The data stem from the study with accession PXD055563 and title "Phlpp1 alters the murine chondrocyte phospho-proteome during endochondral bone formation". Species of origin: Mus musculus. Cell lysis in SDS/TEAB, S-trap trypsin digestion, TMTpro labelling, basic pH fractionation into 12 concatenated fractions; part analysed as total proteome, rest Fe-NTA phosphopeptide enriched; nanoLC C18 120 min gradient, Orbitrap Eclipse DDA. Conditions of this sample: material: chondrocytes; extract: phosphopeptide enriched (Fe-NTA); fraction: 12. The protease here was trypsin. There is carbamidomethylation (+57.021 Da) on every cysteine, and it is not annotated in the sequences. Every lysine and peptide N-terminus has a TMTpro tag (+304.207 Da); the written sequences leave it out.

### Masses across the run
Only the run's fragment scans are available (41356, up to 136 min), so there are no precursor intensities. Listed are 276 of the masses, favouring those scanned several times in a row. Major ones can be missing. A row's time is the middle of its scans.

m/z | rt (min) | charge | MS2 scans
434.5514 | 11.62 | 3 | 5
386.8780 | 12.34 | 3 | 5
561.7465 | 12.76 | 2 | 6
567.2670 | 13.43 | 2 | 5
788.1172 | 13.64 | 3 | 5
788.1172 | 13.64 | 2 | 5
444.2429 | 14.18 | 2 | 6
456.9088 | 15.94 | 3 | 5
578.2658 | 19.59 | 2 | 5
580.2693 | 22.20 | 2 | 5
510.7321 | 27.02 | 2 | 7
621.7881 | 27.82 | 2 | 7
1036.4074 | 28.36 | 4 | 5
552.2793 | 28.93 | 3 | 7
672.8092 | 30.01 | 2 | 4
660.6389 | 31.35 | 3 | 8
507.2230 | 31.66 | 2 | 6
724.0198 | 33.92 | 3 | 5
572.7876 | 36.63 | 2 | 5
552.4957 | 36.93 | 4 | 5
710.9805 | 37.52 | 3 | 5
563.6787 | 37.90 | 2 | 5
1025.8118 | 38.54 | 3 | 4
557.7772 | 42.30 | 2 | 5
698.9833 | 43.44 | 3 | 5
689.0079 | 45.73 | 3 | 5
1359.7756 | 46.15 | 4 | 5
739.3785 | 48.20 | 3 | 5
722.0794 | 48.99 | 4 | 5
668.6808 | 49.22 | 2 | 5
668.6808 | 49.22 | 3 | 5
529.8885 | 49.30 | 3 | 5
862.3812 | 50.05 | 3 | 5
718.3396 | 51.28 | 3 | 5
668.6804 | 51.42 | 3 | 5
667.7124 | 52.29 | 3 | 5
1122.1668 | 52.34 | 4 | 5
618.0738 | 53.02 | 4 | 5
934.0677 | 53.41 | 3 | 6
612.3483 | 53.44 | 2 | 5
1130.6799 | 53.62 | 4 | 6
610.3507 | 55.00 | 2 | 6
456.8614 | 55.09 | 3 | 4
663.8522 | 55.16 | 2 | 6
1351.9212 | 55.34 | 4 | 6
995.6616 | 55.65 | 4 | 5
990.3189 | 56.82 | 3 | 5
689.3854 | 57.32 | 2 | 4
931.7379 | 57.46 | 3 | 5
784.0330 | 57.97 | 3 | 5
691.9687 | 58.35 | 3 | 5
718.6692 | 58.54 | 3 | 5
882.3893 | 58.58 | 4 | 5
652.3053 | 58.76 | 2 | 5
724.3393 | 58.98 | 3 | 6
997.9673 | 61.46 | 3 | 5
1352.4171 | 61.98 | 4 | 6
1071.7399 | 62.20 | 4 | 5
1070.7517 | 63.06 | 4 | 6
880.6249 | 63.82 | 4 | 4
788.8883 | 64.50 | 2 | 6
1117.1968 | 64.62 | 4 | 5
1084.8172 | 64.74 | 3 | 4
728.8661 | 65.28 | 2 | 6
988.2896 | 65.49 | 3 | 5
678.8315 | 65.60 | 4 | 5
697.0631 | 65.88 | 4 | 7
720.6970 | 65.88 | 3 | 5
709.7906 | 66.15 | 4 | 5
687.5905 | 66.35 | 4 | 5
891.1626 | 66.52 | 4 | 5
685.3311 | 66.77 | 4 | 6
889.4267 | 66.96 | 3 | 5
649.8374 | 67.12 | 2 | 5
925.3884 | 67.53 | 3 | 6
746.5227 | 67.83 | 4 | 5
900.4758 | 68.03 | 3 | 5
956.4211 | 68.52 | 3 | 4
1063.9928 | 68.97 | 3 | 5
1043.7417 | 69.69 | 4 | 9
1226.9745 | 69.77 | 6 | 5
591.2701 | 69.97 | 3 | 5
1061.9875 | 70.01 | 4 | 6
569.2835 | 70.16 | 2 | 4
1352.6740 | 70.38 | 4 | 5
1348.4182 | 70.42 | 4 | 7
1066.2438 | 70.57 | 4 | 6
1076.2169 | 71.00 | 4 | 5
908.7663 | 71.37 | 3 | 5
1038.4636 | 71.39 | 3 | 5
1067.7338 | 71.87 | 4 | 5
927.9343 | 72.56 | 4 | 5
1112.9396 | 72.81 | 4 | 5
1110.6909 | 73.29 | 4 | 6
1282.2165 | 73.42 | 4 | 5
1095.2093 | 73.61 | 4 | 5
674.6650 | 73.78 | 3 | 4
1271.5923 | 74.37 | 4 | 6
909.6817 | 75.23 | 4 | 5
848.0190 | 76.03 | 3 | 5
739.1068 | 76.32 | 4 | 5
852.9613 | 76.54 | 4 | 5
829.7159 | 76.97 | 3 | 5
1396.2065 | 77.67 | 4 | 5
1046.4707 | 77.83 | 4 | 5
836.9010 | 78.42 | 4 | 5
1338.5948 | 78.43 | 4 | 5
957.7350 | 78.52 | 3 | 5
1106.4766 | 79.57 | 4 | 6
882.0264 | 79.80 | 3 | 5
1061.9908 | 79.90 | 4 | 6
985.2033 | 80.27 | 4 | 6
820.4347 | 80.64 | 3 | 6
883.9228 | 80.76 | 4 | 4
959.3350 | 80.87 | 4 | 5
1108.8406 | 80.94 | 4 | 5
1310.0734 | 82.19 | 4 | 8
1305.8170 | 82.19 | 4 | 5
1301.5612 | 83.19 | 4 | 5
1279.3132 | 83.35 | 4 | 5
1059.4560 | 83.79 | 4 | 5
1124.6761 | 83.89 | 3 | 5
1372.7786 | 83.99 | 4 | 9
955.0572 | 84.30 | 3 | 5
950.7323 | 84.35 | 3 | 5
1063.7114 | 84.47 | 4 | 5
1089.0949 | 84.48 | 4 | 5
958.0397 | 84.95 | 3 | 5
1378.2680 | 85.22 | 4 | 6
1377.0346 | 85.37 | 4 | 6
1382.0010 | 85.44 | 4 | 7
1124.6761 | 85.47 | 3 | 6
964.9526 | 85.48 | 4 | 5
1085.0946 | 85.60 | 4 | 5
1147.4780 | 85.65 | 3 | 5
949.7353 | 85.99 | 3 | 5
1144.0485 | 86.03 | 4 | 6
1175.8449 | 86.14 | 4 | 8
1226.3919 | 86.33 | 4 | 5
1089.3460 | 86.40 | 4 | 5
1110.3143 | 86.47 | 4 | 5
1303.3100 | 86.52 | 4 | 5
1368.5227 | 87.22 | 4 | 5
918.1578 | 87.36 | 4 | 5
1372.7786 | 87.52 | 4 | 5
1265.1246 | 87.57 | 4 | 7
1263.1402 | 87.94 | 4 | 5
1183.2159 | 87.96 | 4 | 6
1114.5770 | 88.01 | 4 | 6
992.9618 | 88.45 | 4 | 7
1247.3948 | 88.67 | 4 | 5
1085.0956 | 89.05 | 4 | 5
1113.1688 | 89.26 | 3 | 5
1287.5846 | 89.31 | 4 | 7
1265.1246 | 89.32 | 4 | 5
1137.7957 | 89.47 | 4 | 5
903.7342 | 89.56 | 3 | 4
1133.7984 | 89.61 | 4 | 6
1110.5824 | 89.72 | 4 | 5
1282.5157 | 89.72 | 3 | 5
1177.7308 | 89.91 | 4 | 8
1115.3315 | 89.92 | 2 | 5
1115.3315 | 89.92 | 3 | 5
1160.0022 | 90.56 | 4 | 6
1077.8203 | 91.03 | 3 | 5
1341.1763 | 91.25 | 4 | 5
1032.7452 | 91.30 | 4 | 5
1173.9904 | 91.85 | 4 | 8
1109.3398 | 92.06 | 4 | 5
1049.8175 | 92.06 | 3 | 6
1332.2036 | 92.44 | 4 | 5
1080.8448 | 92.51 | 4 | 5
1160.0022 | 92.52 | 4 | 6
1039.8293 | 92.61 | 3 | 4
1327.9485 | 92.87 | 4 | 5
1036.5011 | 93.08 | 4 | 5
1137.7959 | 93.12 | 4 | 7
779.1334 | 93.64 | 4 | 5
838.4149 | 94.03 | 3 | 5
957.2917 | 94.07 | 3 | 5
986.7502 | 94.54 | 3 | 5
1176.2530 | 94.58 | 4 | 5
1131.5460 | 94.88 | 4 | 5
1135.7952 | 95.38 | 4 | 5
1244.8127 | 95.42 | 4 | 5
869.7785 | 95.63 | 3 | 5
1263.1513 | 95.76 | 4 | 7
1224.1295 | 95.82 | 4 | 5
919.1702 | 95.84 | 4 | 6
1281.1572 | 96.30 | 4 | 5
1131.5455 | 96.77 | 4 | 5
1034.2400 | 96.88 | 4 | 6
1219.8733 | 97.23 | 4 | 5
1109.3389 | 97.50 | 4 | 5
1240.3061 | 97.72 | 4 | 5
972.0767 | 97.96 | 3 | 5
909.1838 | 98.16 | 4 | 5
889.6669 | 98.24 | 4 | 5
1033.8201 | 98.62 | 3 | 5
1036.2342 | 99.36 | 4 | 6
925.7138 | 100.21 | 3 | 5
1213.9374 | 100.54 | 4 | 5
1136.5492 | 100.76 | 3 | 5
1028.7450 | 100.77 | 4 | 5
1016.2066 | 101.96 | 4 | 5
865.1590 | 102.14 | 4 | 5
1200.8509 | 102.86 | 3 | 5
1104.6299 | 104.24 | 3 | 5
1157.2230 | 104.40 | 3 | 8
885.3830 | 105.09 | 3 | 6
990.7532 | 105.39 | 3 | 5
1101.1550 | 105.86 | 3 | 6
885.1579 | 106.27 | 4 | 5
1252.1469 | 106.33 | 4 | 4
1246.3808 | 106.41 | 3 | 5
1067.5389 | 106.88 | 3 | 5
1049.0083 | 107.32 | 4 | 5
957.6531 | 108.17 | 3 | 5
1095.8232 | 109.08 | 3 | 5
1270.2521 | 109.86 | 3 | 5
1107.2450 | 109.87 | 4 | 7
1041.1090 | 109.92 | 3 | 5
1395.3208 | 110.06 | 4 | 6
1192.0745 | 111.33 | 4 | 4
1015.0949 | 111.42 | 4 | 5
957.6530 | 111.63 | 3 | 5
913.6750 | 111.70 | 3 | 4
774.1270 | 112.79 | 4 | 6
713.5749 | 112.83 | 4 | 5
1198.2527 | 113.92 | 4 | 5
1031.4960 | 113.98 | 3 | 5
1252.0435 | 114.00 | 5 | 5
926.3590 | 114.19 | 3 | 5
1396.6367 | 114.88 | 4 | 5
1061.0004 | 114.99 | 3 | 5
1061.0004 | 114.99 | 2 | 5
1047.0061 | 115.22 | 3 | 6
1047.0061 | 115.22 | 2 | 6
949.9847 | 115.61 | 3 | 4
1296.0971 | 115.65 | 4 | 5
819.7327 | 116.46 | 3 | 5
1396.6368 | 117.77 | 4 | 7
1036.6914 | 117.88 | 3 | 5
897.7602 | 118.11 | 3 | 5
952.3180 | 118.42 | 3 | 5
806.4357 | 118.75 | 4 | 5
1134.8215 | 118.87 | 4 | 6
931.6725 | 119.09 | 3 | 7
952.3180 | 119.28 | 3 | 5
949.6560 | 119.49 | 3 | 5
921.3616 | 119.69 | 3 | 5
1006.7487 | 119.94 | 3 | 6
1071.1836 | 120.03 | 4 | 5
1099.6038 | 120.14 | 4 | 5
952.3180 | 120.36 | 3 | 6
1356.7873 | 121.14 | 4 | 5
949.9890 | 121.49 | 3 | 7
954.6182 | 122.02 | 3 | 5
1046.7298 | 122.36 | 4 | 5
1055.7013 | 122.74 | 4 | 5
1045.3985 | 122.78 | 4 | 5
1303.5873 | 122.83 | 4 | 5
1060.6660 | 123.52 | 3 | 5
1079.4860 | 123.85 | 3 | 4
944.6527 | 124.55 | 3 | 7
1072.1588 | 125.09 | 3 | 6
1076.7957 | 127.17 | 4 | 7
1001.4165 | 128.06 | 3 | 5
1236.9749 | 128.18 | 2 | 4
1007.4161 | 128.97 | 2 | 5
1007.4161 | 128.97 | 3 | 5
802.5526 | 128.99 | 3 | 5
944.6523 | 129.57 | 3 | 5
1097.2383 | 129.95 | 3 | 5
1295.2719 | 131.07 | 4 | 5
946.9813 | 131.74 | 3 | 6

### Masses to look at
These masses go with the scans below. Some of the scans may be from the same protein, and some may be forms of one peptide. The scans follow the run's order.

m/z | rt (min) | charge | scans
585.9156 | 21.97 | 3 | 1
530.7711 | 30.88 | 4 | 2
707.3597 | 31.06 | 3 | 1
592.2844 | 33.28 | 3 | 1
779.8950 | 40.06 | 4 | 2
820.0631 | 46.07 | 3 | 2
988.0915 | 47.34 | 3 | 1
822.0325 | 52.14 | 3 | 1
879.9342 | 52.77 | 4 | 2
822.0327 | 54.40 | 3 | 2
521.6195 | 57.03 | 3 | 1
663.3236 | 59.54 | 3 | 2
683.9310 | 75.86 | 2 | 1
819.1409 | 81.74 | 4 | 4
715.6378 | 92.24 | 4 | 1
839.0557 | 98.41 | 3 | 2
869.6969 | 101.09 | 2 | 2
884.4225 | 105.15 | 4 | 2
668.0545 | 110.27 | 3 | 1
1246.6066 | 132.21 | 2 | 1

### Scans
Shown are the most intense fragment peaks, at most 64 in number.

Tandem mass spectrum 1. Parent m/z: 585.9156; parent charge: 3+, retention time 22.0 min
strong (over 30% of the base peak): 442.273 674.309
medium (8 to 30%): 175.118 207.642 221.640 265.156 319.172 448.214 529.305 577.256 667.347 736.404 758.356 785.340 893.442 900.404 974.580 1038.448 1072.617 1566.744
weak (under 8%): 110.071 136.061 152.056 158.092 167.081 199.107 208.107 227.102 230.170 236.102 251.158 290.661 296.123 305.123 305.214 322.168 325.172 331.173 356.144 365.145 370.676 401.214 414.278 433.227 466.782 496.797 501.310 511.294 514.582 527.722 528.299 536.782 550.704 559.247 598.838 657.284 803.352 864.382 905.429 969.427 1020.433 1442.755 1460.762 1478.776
Identified fragments: 175.118 [y1], 319.172 [y3], 448.214 [y4], 577.256 [y5], 674.309 [y6], 803.352 [y7], 900.404 [y8], 442.273 [b1], 221.640 [b1²⁺], 529.305 [b2], 265.156 [b2²⁺], 158.092 [y1-NH3], 559.247 [y5-H2O], 657.284 [y6-NH3], 785.340 [y7-H2O], 969.427 [y9-H3PO4], 511.294 [b2-H2O], 758.356 [b4-H3PO4], 414.278 [a1], 501.310 [a2], 199.107 [internal PE-CO], 227.102 [internal PE], 356.144 [internal EPE], 110.071 [imm. H], 305.214 [tag ion]
Ranked matches: {"HSCS[Phospho]PEPEEGSR": "very high"}

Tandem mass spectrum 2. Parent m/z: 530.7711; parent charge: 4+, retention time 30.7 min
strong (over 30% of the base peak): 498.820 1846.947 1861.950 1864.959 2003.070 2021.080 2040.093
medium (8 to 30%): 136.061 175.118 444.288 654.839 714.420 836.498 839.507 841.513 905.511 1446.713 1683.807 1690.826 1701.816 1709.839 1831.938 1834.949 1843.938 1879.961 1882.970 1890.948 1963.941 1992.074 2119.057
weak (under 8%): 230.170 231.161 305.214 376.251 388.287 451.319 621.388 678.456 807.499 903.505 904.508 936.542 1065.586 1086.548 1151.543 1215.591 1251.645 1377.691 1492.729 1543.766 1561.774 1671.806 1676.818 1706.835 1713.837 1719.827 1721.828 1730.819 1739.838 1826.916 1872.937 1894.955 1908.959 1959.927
Identified fragments: 175.118 [y1], 678.456 [y3], 807.499 [y4], 936.542 [y5], 1065.586 [y6], 1251.645 [y8], 654.839 [y9²⁺], 231.161 [b1²⁺], 1377.691 [y10-H3PO4], 1561.774 [y12-H3PO4], 714.420 [b4-H3PO4], 1086.548 [b8-H3PO4], 1215.591 [b9-H3PO4], 305.214 [tag ion]
Ranked matches: {"RPSS[Phospho]GGEEEEKAR": "moderate", "RPS[Phospho]SGGEEEEKAR": "very low"}

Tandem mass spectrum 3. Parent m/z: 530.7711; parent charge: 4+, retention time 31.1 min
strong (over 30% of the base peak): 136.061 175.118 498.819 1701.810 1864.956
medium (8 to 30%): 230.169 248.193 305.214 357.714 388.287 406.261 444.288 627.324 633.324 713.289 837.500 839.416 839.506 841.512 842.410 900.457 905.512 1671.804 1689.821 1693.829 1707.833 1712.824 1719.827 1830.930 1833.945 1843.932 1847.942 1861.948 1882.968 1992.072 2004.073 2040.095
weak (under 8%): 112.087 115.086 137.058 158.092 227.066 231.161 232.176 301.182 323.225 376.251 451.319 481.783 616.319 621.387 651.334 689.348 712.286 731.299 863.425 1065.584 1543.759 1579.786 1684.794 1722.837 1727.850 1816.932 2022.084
Identified fragments: 175.118 [y1], 1065.584 [y6], 231.161 [b1²⁺], 158.092 [y1-NH3], 689.348 [y10-H3PO4²⁺], 357.714 [b4-H3PO4²⁺], 713.289 [b10-NH3²⁺], 1847.942 [b12-H3PO4], 112.087 [imm. R-NH3], 305.214 [tag ion]
Ranked matches: {"RPSS[Phospho]GGEEEEKAR": "moderate", "RPS[Phospho]SGGEEEEKAR": "very low"}

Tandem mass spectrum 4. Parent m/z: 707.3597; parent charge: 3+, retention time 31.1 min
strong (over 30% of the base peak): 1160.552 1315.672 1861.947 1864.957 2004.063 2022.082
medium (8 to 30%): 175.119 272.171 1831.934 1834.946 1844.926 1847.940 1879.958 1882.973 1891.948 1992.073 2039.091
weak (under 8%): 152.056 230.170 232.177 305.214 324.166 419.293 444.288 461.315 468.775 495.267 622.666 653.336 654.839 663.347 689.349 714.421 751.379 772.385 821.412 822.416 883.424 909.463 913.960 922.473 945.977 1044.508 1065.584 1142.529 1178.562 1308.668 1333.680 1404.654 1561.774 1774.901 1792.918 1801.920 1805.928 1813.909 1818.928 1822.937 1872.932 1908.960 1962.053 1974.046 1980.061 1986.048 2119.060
Identified fragments: 175.119 [y1], 468.775 [y5²⁺], 1065.584 [y6], 1308.668 [y9], 654.839 [y9²⁺], 461.315 [b1], 689.349 [y10-H3PO4²⁺], 1561.774 [y12-H3PO4], 714.421 [b4-H3PO4], 305.214 [tag ion]
Ranked matches: {"RPSS[Phospho]GGEEEEKAR": "moderate", "RPS[Phospho]SGGEEEEKAR": "very low"}

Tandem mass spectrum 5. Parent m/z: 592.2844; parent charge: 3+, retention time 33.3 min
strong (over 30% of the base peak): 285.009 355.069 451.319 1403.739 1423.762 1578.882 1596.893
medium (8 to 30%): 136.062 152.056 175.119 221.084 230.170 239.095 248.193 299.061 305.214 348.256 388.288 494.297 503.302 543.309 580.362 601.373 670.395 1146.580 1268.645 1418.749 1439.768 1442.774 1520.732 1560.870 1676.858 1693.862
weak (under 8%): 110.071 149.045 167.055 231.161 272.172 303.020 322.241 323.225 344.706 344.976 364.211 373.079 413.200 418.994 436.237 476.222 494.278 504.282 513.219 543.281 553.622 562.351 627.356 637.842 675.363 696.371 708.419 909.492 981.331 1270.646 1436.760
Identified fragments: 451.319 [y1], 580.362 [y2], 708.419 [y3], 909.492 [y6], 231.161 [b1²⁺], 562.351 [y2-H2O], 601.373 [b3-H3PO4], 413.200 [b5-H3PO4²⁺], 305.214 [tag ion]
Ranked matches: {"RAS[Phospho]S[Phospho]GGSQEK": "moderate", "RASS[Phospho]GGS[Phospho]QEK": "very low", "RAS[Phospho]SGGS[Phospho]QEK": "very low"}

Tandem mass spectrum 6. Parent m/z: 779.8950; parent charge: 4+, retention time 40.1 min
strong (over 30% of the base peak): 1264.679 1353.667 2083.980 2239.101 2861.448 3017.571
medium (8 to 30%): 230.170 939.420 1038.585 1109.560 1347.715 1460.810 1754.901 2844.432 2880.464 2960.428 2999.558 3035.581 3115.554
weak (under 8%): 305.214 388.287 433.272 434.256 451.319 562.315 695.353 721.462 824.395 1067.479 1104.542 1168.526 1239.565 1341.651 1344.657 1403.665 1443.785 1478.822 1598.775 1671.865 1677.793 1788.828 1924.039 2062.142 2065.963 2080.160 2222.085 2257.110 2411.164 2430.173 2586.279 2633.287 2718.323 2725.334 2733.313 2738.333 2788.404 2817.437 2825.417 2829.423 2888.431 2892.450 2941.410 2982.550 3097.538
Identified fragments: 451.319 [y1], 721.462 [y3], 1038.585 [y6], 1264.679 [y8], 434.256 [b1], 695.353 [b4], 824.395 [b5], 939.420 [b6], 1067.479 [b7], 1168.526 [b8], 1239.565 [b9], 1671.865 [b10], 1347.715 [y9-H3PO4], 2080.160 [y13-H3PO4], 1754.901 [b11-H3PO4], 305.214 [tag ion]
Ranked matches: {"ESSSEDQTAKT[Phospho]PESTENRK": "very high"}

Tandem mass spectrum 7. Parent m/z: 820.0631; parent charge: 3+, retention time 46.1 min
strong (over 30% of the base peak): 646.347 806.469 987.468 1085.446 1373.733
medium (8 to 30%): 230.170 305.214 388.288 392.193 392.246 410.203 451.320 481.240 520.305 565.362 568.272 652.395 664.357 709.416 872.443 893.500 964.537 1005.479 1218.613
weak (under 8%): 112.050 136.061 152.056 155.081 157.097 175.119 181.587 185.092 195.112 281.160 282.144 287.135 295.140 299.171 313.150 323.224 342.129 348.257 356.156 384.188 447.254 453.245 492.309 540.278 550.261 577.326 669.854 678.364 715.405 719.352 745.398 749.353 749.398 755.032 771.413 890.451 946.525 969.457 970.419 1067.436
Identified fragments: 451.320 [y1], 565.362 [y2], 652.395 [y3], 709.416 [y4], 806.469 [y5], 893.500 [y6], 447.254 [y6²⁺], 964.537 [y7], 1373.733 [y11], 392.246 [b1], 520.305 [b2], 577.326 [b3], 970.419 [b6], 1085.446 [b7], 946.525 [y7-H2O], 678.364 [y11-H2O²⁺], 646.347 [b4-H3PO4], 872.443 [b6-H3PO4], 987.468 [b7-H3PO4], 1067.436 [b7-H2O], 492.309 [a2], 155.081 [internal PG], 157.097 [internal PS-CO], 185.092 [internal PS], 195.112 [internal PP], 282.144 [internal PPS], 287.135 [internal SQA], 295.140 [internal PSQ-H2O], 313.150 [internal PSQ], 342.129 [internal PED], 356.156 [internal PGSN], 384.188 [internal PSQA], 410.203 [internal PPSQ], 481.240 [internal PPSQA], 568.272 [internal PPSQAS], 305.214 [tag ion]
Ranked matches: {"SQGS[Phospho]PEDPPSQASPGSNK": "high", "SQGSPEDPPS[Phospho]QASPGSNK": "very low"}

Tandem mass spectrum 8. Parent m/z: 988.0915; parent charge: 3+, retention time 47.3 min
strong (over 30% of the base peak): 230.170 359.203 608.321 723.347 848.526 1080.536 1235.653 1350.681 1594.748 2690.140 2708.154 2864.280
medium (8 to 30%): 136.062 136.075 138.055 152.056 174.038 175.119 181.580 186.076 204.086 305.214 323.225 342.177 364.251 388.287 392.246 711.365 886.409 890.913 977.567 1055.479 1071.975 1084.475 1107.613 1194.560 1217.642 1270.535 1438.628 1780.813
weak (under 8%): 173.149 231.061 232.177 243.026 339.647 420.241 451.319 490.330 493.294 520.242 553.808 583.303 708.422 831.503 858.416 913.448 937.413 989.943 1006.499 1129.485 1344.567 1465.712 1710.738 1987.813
Identified fragments: 175.119 [y1], 359.203 [y3], 848.526 [y5], 977.567 [y6], 553.808 [y7²⁺], 1235.653 [y8], 1350.681 [y9], 1465.712 [y10], 1594.748 [y11], 1780.813 [y13], 890.913 [y13²⁺], 392.246 [b1], 493.294 [b2], 608.321 [b3], 723.347 [b4], 886.409 [b5], 342.177 [y3-NH3], 831.503 [y5-NH3], 1217.642 [y8-H2O], 989.943 [y15-H3PO4²⁺], 1084.475 [b7-H3PO4], 1270.535 [b9-H3PO4], 364.251 [a1], 858.416 [a5], 231.061 [internal DD], 490.330 [internal GK], 136.075 [imm. Y], 305.214 [tag ion]
Ranked matches: {"STDDYS[Phospho]EADEDDEEEGKPSR": "very high"}

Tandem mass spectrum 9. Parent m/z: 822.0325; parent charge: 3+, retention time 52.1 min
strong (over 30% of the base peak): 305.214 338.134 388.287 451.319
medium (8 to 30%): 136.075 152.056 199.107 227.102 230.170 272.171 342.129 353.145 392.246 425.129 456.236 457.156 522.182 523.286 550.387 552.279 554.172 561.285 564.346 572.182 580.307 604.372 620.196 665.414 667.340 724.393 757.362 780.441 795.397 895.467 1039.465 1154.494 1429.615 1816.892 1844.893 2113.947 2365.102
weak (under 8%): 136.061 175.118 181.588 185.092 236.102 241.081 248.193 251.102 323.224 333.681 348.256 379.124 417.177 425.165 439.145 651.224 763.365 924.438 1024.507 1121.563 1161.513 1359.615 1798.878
Identified fragments: 620.196 [y5], 392.246 [b1], 523.286 [b2], 580.307 [b3], 667.340 [b4], 795.397 [b5], 924.438 [b6], 1039.465 [b7], 1154.494 [b8], 1844.893 [b12], 251.102 [y2-H2O], 338.134 [y3-H2O], 425.165 [y4-H3PO4], 1816.892 [a12], 604.372 [internal GNK], 136.075 [imm. Y], 305.214 [tag ion]
Ranked matches: {"SMGSQEDDSGNKPS[Phospho]SYS": "low", "SMGSQEDDSGNKPSS[Phospho]YS": "low", "SMGSQEDDSGNKPSSYS[Phospho]": "very low"}

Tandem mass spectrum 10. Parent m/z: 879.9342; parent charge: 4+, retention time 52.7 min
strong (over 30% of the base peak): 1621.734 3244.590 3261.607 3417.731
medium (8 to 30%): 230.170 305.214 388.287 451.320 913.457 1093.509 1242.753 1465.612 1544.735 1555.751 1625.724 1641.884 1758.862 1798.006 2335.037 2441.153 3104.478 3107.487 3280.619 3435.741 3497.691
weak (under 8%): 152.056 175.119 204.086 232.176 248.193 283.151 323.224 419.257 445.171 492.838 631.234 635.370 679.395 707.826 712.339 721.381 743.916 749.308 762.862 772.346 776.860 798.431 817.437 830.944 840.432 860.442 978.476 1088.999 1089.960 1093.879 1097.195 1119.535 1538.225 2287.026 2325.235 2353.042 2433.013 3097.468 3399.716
Identified fragments: 451.320 [y1], 492.838 [y3²⁺], 1242.753 [y5], 679.395 [y6²⁺], 743.916 [y7²⁺], 1798.006 [y10], 419.257 [b1], 721.381 [b4], 978.476 [b6], 1093.509 [b7], 712.339 [b10²⁺], 776.860 [b11²⁺], 1621.734 [b12-H3PO4], 1088.999 [b17-H3PO4²⁺], 1758.862 [parent²⁺], 305.214 [tag ion]
Ranked matches: {"NSSQQEDSSRES[Phospho]PTLEDEETKK": "very high"}

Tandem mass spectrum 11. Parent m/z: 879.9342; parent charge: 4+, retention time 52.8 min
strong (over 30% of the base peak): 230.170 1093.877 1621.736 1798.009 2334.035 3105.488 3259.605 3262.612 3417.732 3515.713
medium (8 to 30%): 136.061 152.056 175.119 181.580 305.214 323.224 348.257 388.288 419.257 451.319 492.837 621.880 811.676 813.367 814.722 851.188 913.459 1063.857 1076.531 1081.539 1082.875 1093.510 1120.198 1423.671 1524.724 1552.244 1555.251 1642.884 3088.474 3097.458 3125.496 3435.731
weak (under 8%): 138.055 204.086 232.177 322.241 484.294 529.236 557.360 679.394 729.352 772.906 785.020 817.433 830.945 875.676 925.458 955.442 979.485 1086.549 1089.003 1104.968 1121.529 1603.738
The same precursor as scan 10 and at about the same time. Recurring here: scan 10's b1, b7, y1, y3²⁺, y6²⁺ and y10.
Identified fragments: 451.319 [y1], 492.837 [y3²⁺], 557.360 [y4²⁺], 621.880 [y5²⁺], 679.394 [y6²⁺], 1798.009 [y10], 419.257 [b1], 1093.510 [b7], 1423.671 [b10], 1621.736 [b12-H3PO4], 1089.003 [b17-H3PO4²⁺], 875.676 [parent-NH3⁴⁺], 305.214 [tag ion]
Ranked matches: {"NSSQQEDSSRES[Phospho]PTLEDEETKK": "high"}

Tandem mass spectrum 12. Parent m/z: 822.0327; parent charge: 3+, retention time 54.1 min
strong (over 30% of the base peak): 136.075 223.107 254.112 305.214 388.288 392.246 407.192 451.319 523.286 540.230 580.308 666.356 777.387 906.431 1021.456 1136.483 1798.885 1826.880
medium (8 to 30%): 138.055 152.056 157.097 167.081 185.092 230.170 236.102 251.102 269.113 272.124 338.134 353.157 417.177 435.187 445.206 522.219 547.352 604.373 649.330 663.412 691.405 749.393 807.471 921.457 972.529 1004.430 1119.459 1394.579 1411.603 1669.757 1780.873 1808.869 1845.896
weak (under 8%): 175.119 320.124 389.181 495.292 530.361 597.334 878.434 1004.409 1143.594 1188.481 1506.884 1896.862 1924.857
Identified fragments: 269.113 [y2], 540.230 [y5], 972.529 [y6], 1143.594 [y8], 392.246 [b1], 523.286 [b2], 580.308 [b3], 1004.409 [b6], 1924.857 [b12], 251.102 [y2-H2O], 338.134 [y3-H2O], 522.219 [y5-H2O], 649.330 [b4-H3PO4], 777.387 [b5-H3PO4], 906.431 [b6-H3PO4], 1021.456 [b7-H3PO4], 1136.483 [b8-H3PO4], 1394.579 [b11-H3PO4], 1826.880 [b12-H3PO4], 495.292 [a2], 1896.862 [a12], 157.097 [internal PS-CO], 167.081 [internal PS-H2O], 185.092 [internal PS], 254.112 [internal PSS-H2O], 272.124 [internal PSS], 435.187 [internal PSSY], 530.361 [internal KP], 547.352 [internal NK], 604.373 [internal GNK], 691.405 [internal SGNK], 136.075 [imm. Y], 305.214 [tag ion]
Ranked matches: {"SMGS[Phospho]QEDDSGNKPSSYS": "very high"}

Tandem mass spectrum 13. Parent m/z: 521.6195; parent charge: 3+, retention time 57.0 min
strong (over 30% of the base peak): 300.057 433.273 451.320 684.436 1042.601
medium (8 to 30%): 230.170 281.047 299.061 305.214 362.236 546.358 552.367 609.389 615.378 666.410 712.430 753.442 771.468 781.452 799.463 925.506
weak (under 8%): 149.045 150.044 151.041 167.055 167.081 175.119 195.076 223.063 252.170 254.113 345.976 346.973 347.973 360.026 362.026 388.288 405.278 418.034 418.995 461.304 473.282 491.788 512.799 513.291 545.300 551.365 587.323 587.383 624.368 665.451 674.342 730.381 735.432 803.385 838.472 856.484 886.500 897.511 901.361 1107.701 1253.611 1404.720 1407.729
Identified fragments: 451.320 [y1], 609.389 [y3], 666.410 [y4], 753.442 [y5], 362.236 [b1], 433.273 [b2], 546.358 [b3], 735.432 [y5-H2O], 615.378 [b4-H3PO4], 712.430 [b5-H3PO4], 799.463 [b6-H3PO4], 856.484 [b7-H3PO4], 405.278 [a2], 305.214 [tag ion]
Ranked matches: {"GALS[Phospho]PSGSAK": "very high"}

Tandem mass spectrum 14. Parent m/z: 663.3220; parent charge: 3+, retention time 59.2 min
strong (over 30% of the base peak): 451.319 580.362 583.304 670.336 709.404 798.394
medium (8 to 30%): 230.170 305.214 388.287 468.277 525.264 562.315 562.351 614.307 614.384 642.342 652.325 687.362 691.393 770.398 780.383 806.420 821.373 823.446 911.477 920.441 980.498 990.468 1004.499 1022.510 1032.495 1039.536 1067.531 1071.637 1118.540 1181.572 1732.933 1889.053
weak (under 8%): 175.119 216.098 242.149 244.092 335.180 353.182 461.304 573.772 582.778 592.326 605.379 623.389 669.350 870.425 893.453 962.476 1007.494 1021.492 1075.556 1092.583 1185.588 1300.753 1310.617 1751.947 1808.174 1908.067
Identified fragments: 451.319 [y1], 580.362 [y2], 709.404 [y3], 823.446 [y4], 468.277 [b1], 583.304 [b2], 670.336 [b3], 798.394 [b4], 911.477 [b5], 562.351 [y2-H2O], 691.393 [y3-H2O], 806.420 [y4-NH3], 1092.583 [y7-H3PO4], 652.325 [b3-H2O], 780.383 [b4-H2O], 980.498 [b6-H3PO4], 1067.531 [b7-H3PO4], 1181.572 [b8-H3PO4], 1310.617 [b9-H3PO4], 642.342 [a3], 770.398 [a4], 216.098 [internal SQ], 242.149 [internal QL], 244.092 [internal NE], 305.214 [tag ion]
Ranked matches: {"YDSQLS[Phospho]SNEEK": "moderate", "YDSQLSS[Phospho]NEEK": "very low"}

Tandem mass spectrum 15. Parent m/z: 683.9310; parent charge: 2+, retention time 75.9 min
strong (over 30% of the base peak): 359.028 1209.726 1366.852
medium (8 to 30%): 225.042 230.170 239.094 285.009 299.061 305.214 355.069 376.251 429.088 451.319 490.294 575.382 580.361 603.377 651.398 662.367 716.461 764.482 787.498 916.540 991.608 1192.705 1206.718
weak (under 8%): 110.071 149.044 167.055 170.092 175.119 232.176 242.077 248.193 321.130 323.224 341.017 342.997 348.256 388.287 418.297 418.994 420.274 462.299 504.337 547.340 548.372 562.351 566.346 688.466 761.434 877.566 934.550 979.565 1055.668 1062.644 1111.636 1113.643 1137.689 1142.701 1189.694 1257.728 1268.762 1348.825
Identified fragments: 451.319 [y1], 580.361 [y2], 651.398 [y3], 764.482 [y4], 991.608 [y6], 376.251 [b1], 603.377 [b3], 716.461 [b4], 787.498 [b5], 916.540 [b6], 562.351 [y2-H2O], 348.256 [a1], 575.382 [a3], 688.466 [a4], 1366.852 [parent], 305.214 [tag ion]
Ranked matches: {"AVQLAEK": "very high"}

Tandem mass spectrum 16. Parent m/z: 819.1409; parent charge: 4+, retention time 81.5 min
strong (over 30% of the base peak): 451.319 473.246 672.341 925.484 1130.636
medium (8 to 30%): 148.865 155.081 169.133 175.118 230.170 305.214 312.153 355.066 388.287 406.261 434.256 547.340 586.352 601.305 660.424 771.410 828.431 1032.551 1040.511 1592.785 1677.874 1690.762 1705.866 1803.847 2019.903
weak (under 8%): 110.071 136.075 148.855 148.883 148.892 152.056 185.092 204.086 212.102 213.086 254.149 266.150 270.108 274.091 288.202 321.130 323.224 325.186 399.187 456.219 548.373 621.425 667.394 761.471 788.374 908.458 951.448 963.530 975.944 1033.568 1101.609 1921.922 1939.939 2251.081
Identified fragments: 175.118 [y1], 473.246 [y4], 601.305 [y5], 672.341 [y6], 771.410 [y7], 828.431 [y8], 925.484 [y9], 1040.511 [y10], 434.256 [b1], 547.340 [b2], 660.424 [b3], 761.471 [b4], 963.530 [b6], 788.374 [b11²⁺], 1690.762 [b12], 1803.847 [b13], 975.944 [b14²⁺], 456.219 [y4-NH3], 908.458 [y9-NH3], 1032.551 [b7-H3PO4], 1592.785 [b12-H3PO4], 1705.866 [b13-H3PO4], 1939.939 [b15-H3PO4], 2019.903 [b15-H2O], 2251.081 [b18-H3PO4], 406.261 [a1], 155.081 [internal PG], 185.092 [internal SP], 212.102 [internal PN], 213.086 [internal DP], 254.149 [internal PGV], 270.108 [internal DPG], 312.153 [internal PVD], 325.186 [internal PGVA], 399.187 [internal SPVD], 110.071 [imm. H], 305.214 [tag ion]
Ranked matches: {"ELLTSDS[Phospho]PPHNDIM[Oxidation]SPVDPGVAQPNSR": "high"}

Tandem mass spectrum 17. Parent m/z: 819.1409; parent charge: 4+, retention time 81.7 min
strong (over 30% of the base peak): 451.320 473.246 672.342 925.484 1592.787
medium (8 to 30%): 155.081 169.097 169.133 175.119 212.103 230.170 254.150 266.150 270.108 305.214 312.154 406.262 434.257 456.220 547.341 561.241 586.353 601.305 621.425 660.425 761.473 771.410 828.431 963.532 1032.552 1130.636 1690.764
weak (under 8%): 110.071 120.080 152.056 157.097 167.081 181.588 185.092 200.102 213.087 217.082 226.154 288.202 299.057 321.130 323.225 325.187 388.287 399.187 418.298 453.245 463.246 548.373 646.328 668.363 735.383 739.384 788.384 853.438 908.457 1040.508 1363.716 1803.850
The same precursor as scan 16 and at about the same time. The peaks in common include scan 16's y1, y4, y5, y6, y7, y8, y9 and y10.
Identified fragments: 175.119 [y1], 473.246 [y4], 601.305 [y5], 672.342 [y6], 771.410 [y7], 828.431 [y8], 925.484 [y9], 463.246 [y9²⁺], 1040.508 [y10], 434.257 [b1], 547.341 [b2], 660.425 [b3], 761.473 [b4], 963.532 [b6], 1690.764 [b12], 1803.850 [b13], 456.220 [y4-NH3], 908.457 [y9-NH3], 1032.552 [b7-H3PO4], 1363.716 [b10-H3PO4], 739.384 [b11-H3PO4²⁺], 1592.787 [b12-H3PO4], 853.438 [b13-H3PO4²⁺], 406.262 [a1], 155.081 [internal PG], 157.097 [internal GV], 167.081 [internal SP-H2O], 185.092 [internal SP], 200.102 [internal AQ], 212.103 [internal PN], 213.087 [internal DP], 254.150 [internal PGV], 270.108 [internal DPG], 312.154 [internal PVD], 325.187 [internal PGVA], 399.187 [internal SPVD], 453.245 [internal PGVAQ], 561.241 [internal PPHND], 110.071 [imm. H], 305.214 [tag ion]
Ranked matches: {"ELLTSDS[Phospho]PPHNDIM[Oxidation]SPVDPGVAQPNSR": "high"}

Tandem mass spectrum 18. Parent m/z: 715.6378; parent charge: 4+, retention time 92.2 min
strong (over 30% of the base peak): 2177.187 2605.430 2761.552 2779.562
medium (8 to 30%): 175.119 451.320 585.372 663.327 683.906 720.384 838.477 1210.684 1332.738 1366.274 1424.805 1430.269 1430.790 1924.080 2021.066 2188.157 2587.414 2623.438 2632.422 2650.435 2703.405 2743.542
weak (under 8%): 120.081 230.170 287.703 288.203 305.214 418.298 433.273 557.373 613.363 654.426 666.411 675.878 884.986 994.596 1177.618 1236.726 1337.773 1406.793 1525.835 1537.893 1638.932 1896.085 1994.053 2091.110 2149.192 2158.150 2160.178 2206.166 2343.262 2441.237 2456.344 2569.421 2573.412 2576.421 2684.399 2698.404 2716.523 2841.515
Identified fragments: 175.119 [y1], 288.203 [y2], 585.372 [y5], 418.298 [b1], 287.703 [b2²⁺], 994.596 [b6], 1236.726 [b8], 1337.773 [b9], 1424.805 [b10], 1537.893 [b11], 1638.932 [b12], 1924.080 [b14], 838.477 [y8-H3PO4], 1525.835 [y14-H3PO4], 1994.053 [y18-H3PO4], 2188.157 [y20-H3PO4], 557.373 [b2-NH3], 654.426 [b3-NH3], 1406.793 [b10-H2O], 2177.187 [b17-H3PO4], 2441.237 [b19-H2O], 1896.085 [a14], 1430.269 [parent²⁺], 305.214 [tag ion]
Ranked matches: {"IRPPPELETSLTERPSS[Phospho]PSLLR": "high"}

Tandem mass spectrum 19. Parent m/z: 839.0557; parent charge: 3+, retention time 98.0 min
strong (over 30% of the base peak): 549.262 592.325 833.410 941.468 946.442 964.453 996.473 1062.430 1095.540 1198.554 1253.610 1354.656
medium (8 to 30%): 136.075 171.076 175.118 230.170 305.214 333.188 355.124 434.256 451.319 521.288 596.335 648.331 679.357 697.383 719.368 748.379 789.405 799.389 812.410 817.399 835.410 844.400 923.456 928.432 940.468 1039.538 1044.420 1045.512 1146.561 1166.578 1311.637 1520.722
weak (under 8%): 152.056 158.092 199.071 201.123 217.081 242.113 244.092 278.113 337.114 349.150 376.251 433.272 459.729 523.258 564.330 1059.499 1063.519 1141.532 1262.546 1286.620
Identified fragments: 175.118 [y1], 333.188 [y3], 549.262 [y5], 648.331 [y6], 719.368 [y7], 833.410 [y8], 996.473 [y9], 1095.540 [y10], 1166.578 [y11], 1253.610 [y12], 1354.656 [y13], 434.256 [b1], 521.288 [b2], 592.325 [b3], 679.357 [b4], 1062.430 [b7], 1262.546 [b9], 158.092 [y1-NH3], 748.379 [b5-H2O], 835.410 [b6-H3PO4], 964.453 [b7-H3PO4], 1044.420 [b7-H2O], 1063.519 [b8-H3PO4], 564.330 [a3], 199.071 [internal SE-H2O], 201.123 [internal VT], 217.081 [internal SE], 278.113 [internal YN], 349.150 [internal YNA], 136.075 [imm. Y], 305.214 [tag ion]
Ranked matches: {"ESASSS[Phospho]EVTSAVYNAVSEGTR": "low", "ESASS[Phospho]SEVTSAVYNAVSEGTR": "low"}
Likely co-fragmented peptide: AGYTDQVVIGM[Oxidation]DVAASEFYR (3+), giving 433.272 [b2], 596.335 [b3], 697.383 [b4], 812.410 [b5], 940.468 [b6], 1039.538 [b7]

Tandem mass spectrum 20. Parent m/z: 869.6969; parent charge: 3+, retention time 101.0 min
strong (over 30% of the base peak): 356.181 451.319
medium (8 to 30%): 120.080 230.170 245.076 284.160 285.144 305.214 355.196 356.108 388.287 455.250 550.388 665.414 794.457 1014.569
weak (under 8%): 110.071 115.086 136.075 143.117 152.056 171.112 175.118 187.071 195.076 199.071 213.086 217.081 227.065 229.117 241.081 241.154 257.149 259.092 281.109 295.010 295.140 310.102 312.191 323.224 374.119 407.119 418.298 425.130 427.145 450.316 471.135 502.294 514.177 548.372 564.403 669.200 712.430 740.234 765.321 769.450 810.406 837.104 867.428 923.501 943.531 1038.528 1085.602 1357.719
Identified fragments: none
Ranked matches: unassigned

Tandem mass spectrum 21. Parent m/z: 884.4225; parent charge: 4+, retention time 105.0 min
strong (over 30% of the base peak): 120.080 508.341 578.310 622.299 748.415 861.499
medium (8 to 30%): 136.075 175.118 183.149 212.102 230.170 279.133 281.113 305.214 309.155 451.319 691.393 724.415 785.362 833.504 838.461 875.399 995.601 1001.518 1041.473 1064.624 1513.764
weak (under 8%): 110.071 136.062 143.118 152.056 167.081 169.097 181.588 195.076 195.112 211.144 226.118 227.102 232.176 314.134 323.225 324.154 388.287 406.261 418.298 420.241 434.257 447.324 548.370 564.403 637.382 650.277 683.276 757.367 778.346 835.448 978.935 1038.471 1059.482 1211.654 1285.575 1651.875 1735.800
Identified fragments: 451.319 [y1], 508.341 [y2], 637.382 [y3], 724.415 [y4], 838.461 [y5], 1001.518 [y6], 1211.654 [y8], 406.261 [b1], 578.310 [b3], 691.393 [b4], 748.415 [b5], 861.499 [b6], 833.504 [a6], 183.149 [internal IP-CO], 195.112 [internal PP], 211.144 [internal IP], 212.102 [internal PN], 227.102 [internal PE], 309.155 [internal PPN], 324.154 [internal PEP], 650.277 [internal PPNPED], 136.075 [imm. Y], 305.214 [tag ion]
Ranked matches: {"TGDLGIPPNPEDRS[Phospho]PS[Phospho]PEPIYNSEGK": "high"}

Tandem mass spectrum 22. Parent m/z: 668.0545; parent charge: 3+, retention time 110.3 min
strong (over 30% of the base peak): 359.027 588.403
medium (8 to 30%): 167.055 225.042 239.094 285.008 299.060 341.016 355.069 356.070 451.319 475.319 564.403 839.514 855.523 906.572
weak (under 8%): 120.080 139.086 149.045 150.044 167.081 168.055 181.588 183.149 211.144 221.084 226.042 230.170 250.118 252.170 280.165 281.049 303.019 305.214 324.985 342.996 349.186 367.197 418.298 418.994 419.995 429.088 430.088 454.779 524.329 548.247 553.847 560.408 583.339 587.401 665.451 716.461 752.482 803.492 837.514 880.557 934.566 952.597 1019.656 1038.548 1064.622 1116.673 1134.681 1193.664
Identified fragments: 451.319 [y1], 564.403 [y2], 665.451 [y3], 752.482 [y4], 839.514 [y5], 952.597 [y6], 418.298 [b1], 475.319 [b2], 588.403 [b3], 855.523 [b6-H3PO4], 560.408 [a3], 305.214 [tag ion]
Ranked matches: {"LGLPTS[Phospho]PLSSTLK": "high", "LGLPT[Phospho]SPLSSTLK": "very low"}

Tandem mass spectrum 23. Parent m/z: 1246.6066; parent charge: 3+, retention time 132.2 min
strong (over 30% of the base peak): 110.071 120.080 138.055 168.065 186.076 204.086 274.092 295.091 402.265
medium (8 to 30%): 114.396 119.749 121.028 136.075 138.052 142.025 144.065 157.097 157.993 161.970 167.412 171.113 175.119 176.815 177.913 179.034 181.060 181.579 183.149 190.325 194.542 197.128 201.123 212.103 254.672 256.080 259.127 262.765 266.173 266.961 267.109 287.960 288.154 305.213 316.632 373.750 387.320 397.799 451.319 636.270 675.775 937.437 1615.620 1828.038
Identified fragments: none
Ranked matches: unidentified

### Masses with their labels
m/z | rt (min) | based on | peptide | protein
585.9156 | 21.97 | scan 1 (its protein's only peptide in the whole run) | HSCS[Phospho]PEPEEGSR | Cul9 (rests on one peptide)
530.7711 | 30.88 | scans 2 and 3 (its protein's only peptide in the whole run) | RPSS[Phospho]GGEEEEKAR (site uncertain) | Ccar2 (rests on one peptide)
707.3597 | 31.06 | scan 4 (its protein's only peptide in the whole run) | RPSS[Phospho]GGEEEEKAR (site uncertain) | Ccar2 (rests on one peptide)
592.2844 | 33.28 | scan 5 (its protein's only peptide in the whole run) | RAS[Phospho]S[Phospho]GGSQEK (site uncertain) | Rsbn1 (rests on one peptide)
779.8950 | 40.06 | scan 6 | ESSSEDQTAKT[Phospho]PESTENRK | Prrc2c
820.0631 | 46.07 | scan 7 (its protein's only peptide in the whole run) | SQGS[Phospho]PEDPPSQASPGSNK (site uncertain) | Gmip (rests on one peptide)
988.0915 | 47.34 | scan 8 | STDDYS[Phospho]EADEDDEEEGKPSR | Rsf1
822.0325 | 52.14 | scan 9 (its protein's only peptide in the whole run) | SMGSQEDDSGNKPS[Phospho]SYS (site uncertain) | Cops3 (rests on one peptide)
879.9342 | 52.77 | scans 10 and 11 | NSSQQEDSSRES[Phospho]PTLEDEETKK | Rsf1
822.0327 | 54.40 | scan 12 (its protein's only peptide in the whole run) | SMGS[Phospho]QEDDSGNKPSSYS | Cops3 (rests on one peptide)
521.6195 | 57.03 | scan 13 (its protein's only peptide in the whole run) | GALS[Phospho]PSGSAK | Tbx2 (rests on one peptide)
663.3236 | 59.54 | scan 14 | YDSQLS[Phospho]SNEEK (site uncertain) | Slc39a6
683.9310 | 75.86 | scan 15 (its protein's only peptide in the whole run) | AVQLAEK | Man1a2 (rests on one peptide)
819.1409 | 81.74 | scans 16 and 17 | ELLTSDS[Phospho]PPHNDIM[Oxidation]SPVDPGVAQPNSR | Foxo1
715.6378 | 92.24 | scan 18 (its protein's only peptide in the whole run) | IRPPPELETSLTERPSS[Phospho]PSLLR | Tmem237 (rests on one peptide)
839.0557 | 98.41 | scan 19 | ESASSS[Phospho]EVTSAVYNAVSEGTR (site uncertain) | Slc39a6
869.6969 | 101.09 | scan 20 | unknown | -
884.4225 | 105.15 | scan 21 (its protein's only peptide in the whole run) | TGDLGIPPNPEDRS[Phospho]PS[Phospho]PEPIYNSEGK | Sf1 (rests on one peptide)
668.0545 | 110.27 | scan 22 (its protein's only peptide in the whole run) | LGLPTS[Phospho]PLSSTLK (site uncertain) | Cep135 (rests on one peptide)
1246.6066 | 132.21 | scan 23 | unknown | -

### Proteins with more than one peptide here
- Scans 8, 10 and 11: 2 peptides of Remodeling and spacing factor 1 (Rsf1, E9PWW9). These scans cover residues 221-242 and 1281-1300 of its 1441 residues.
- Scans 14 and 19: 2 peptides of Zinc transporter ZIP6 (Slc39a6, Q8C145). These scans cover residues 187-207 and 483-493 of its 765 residues.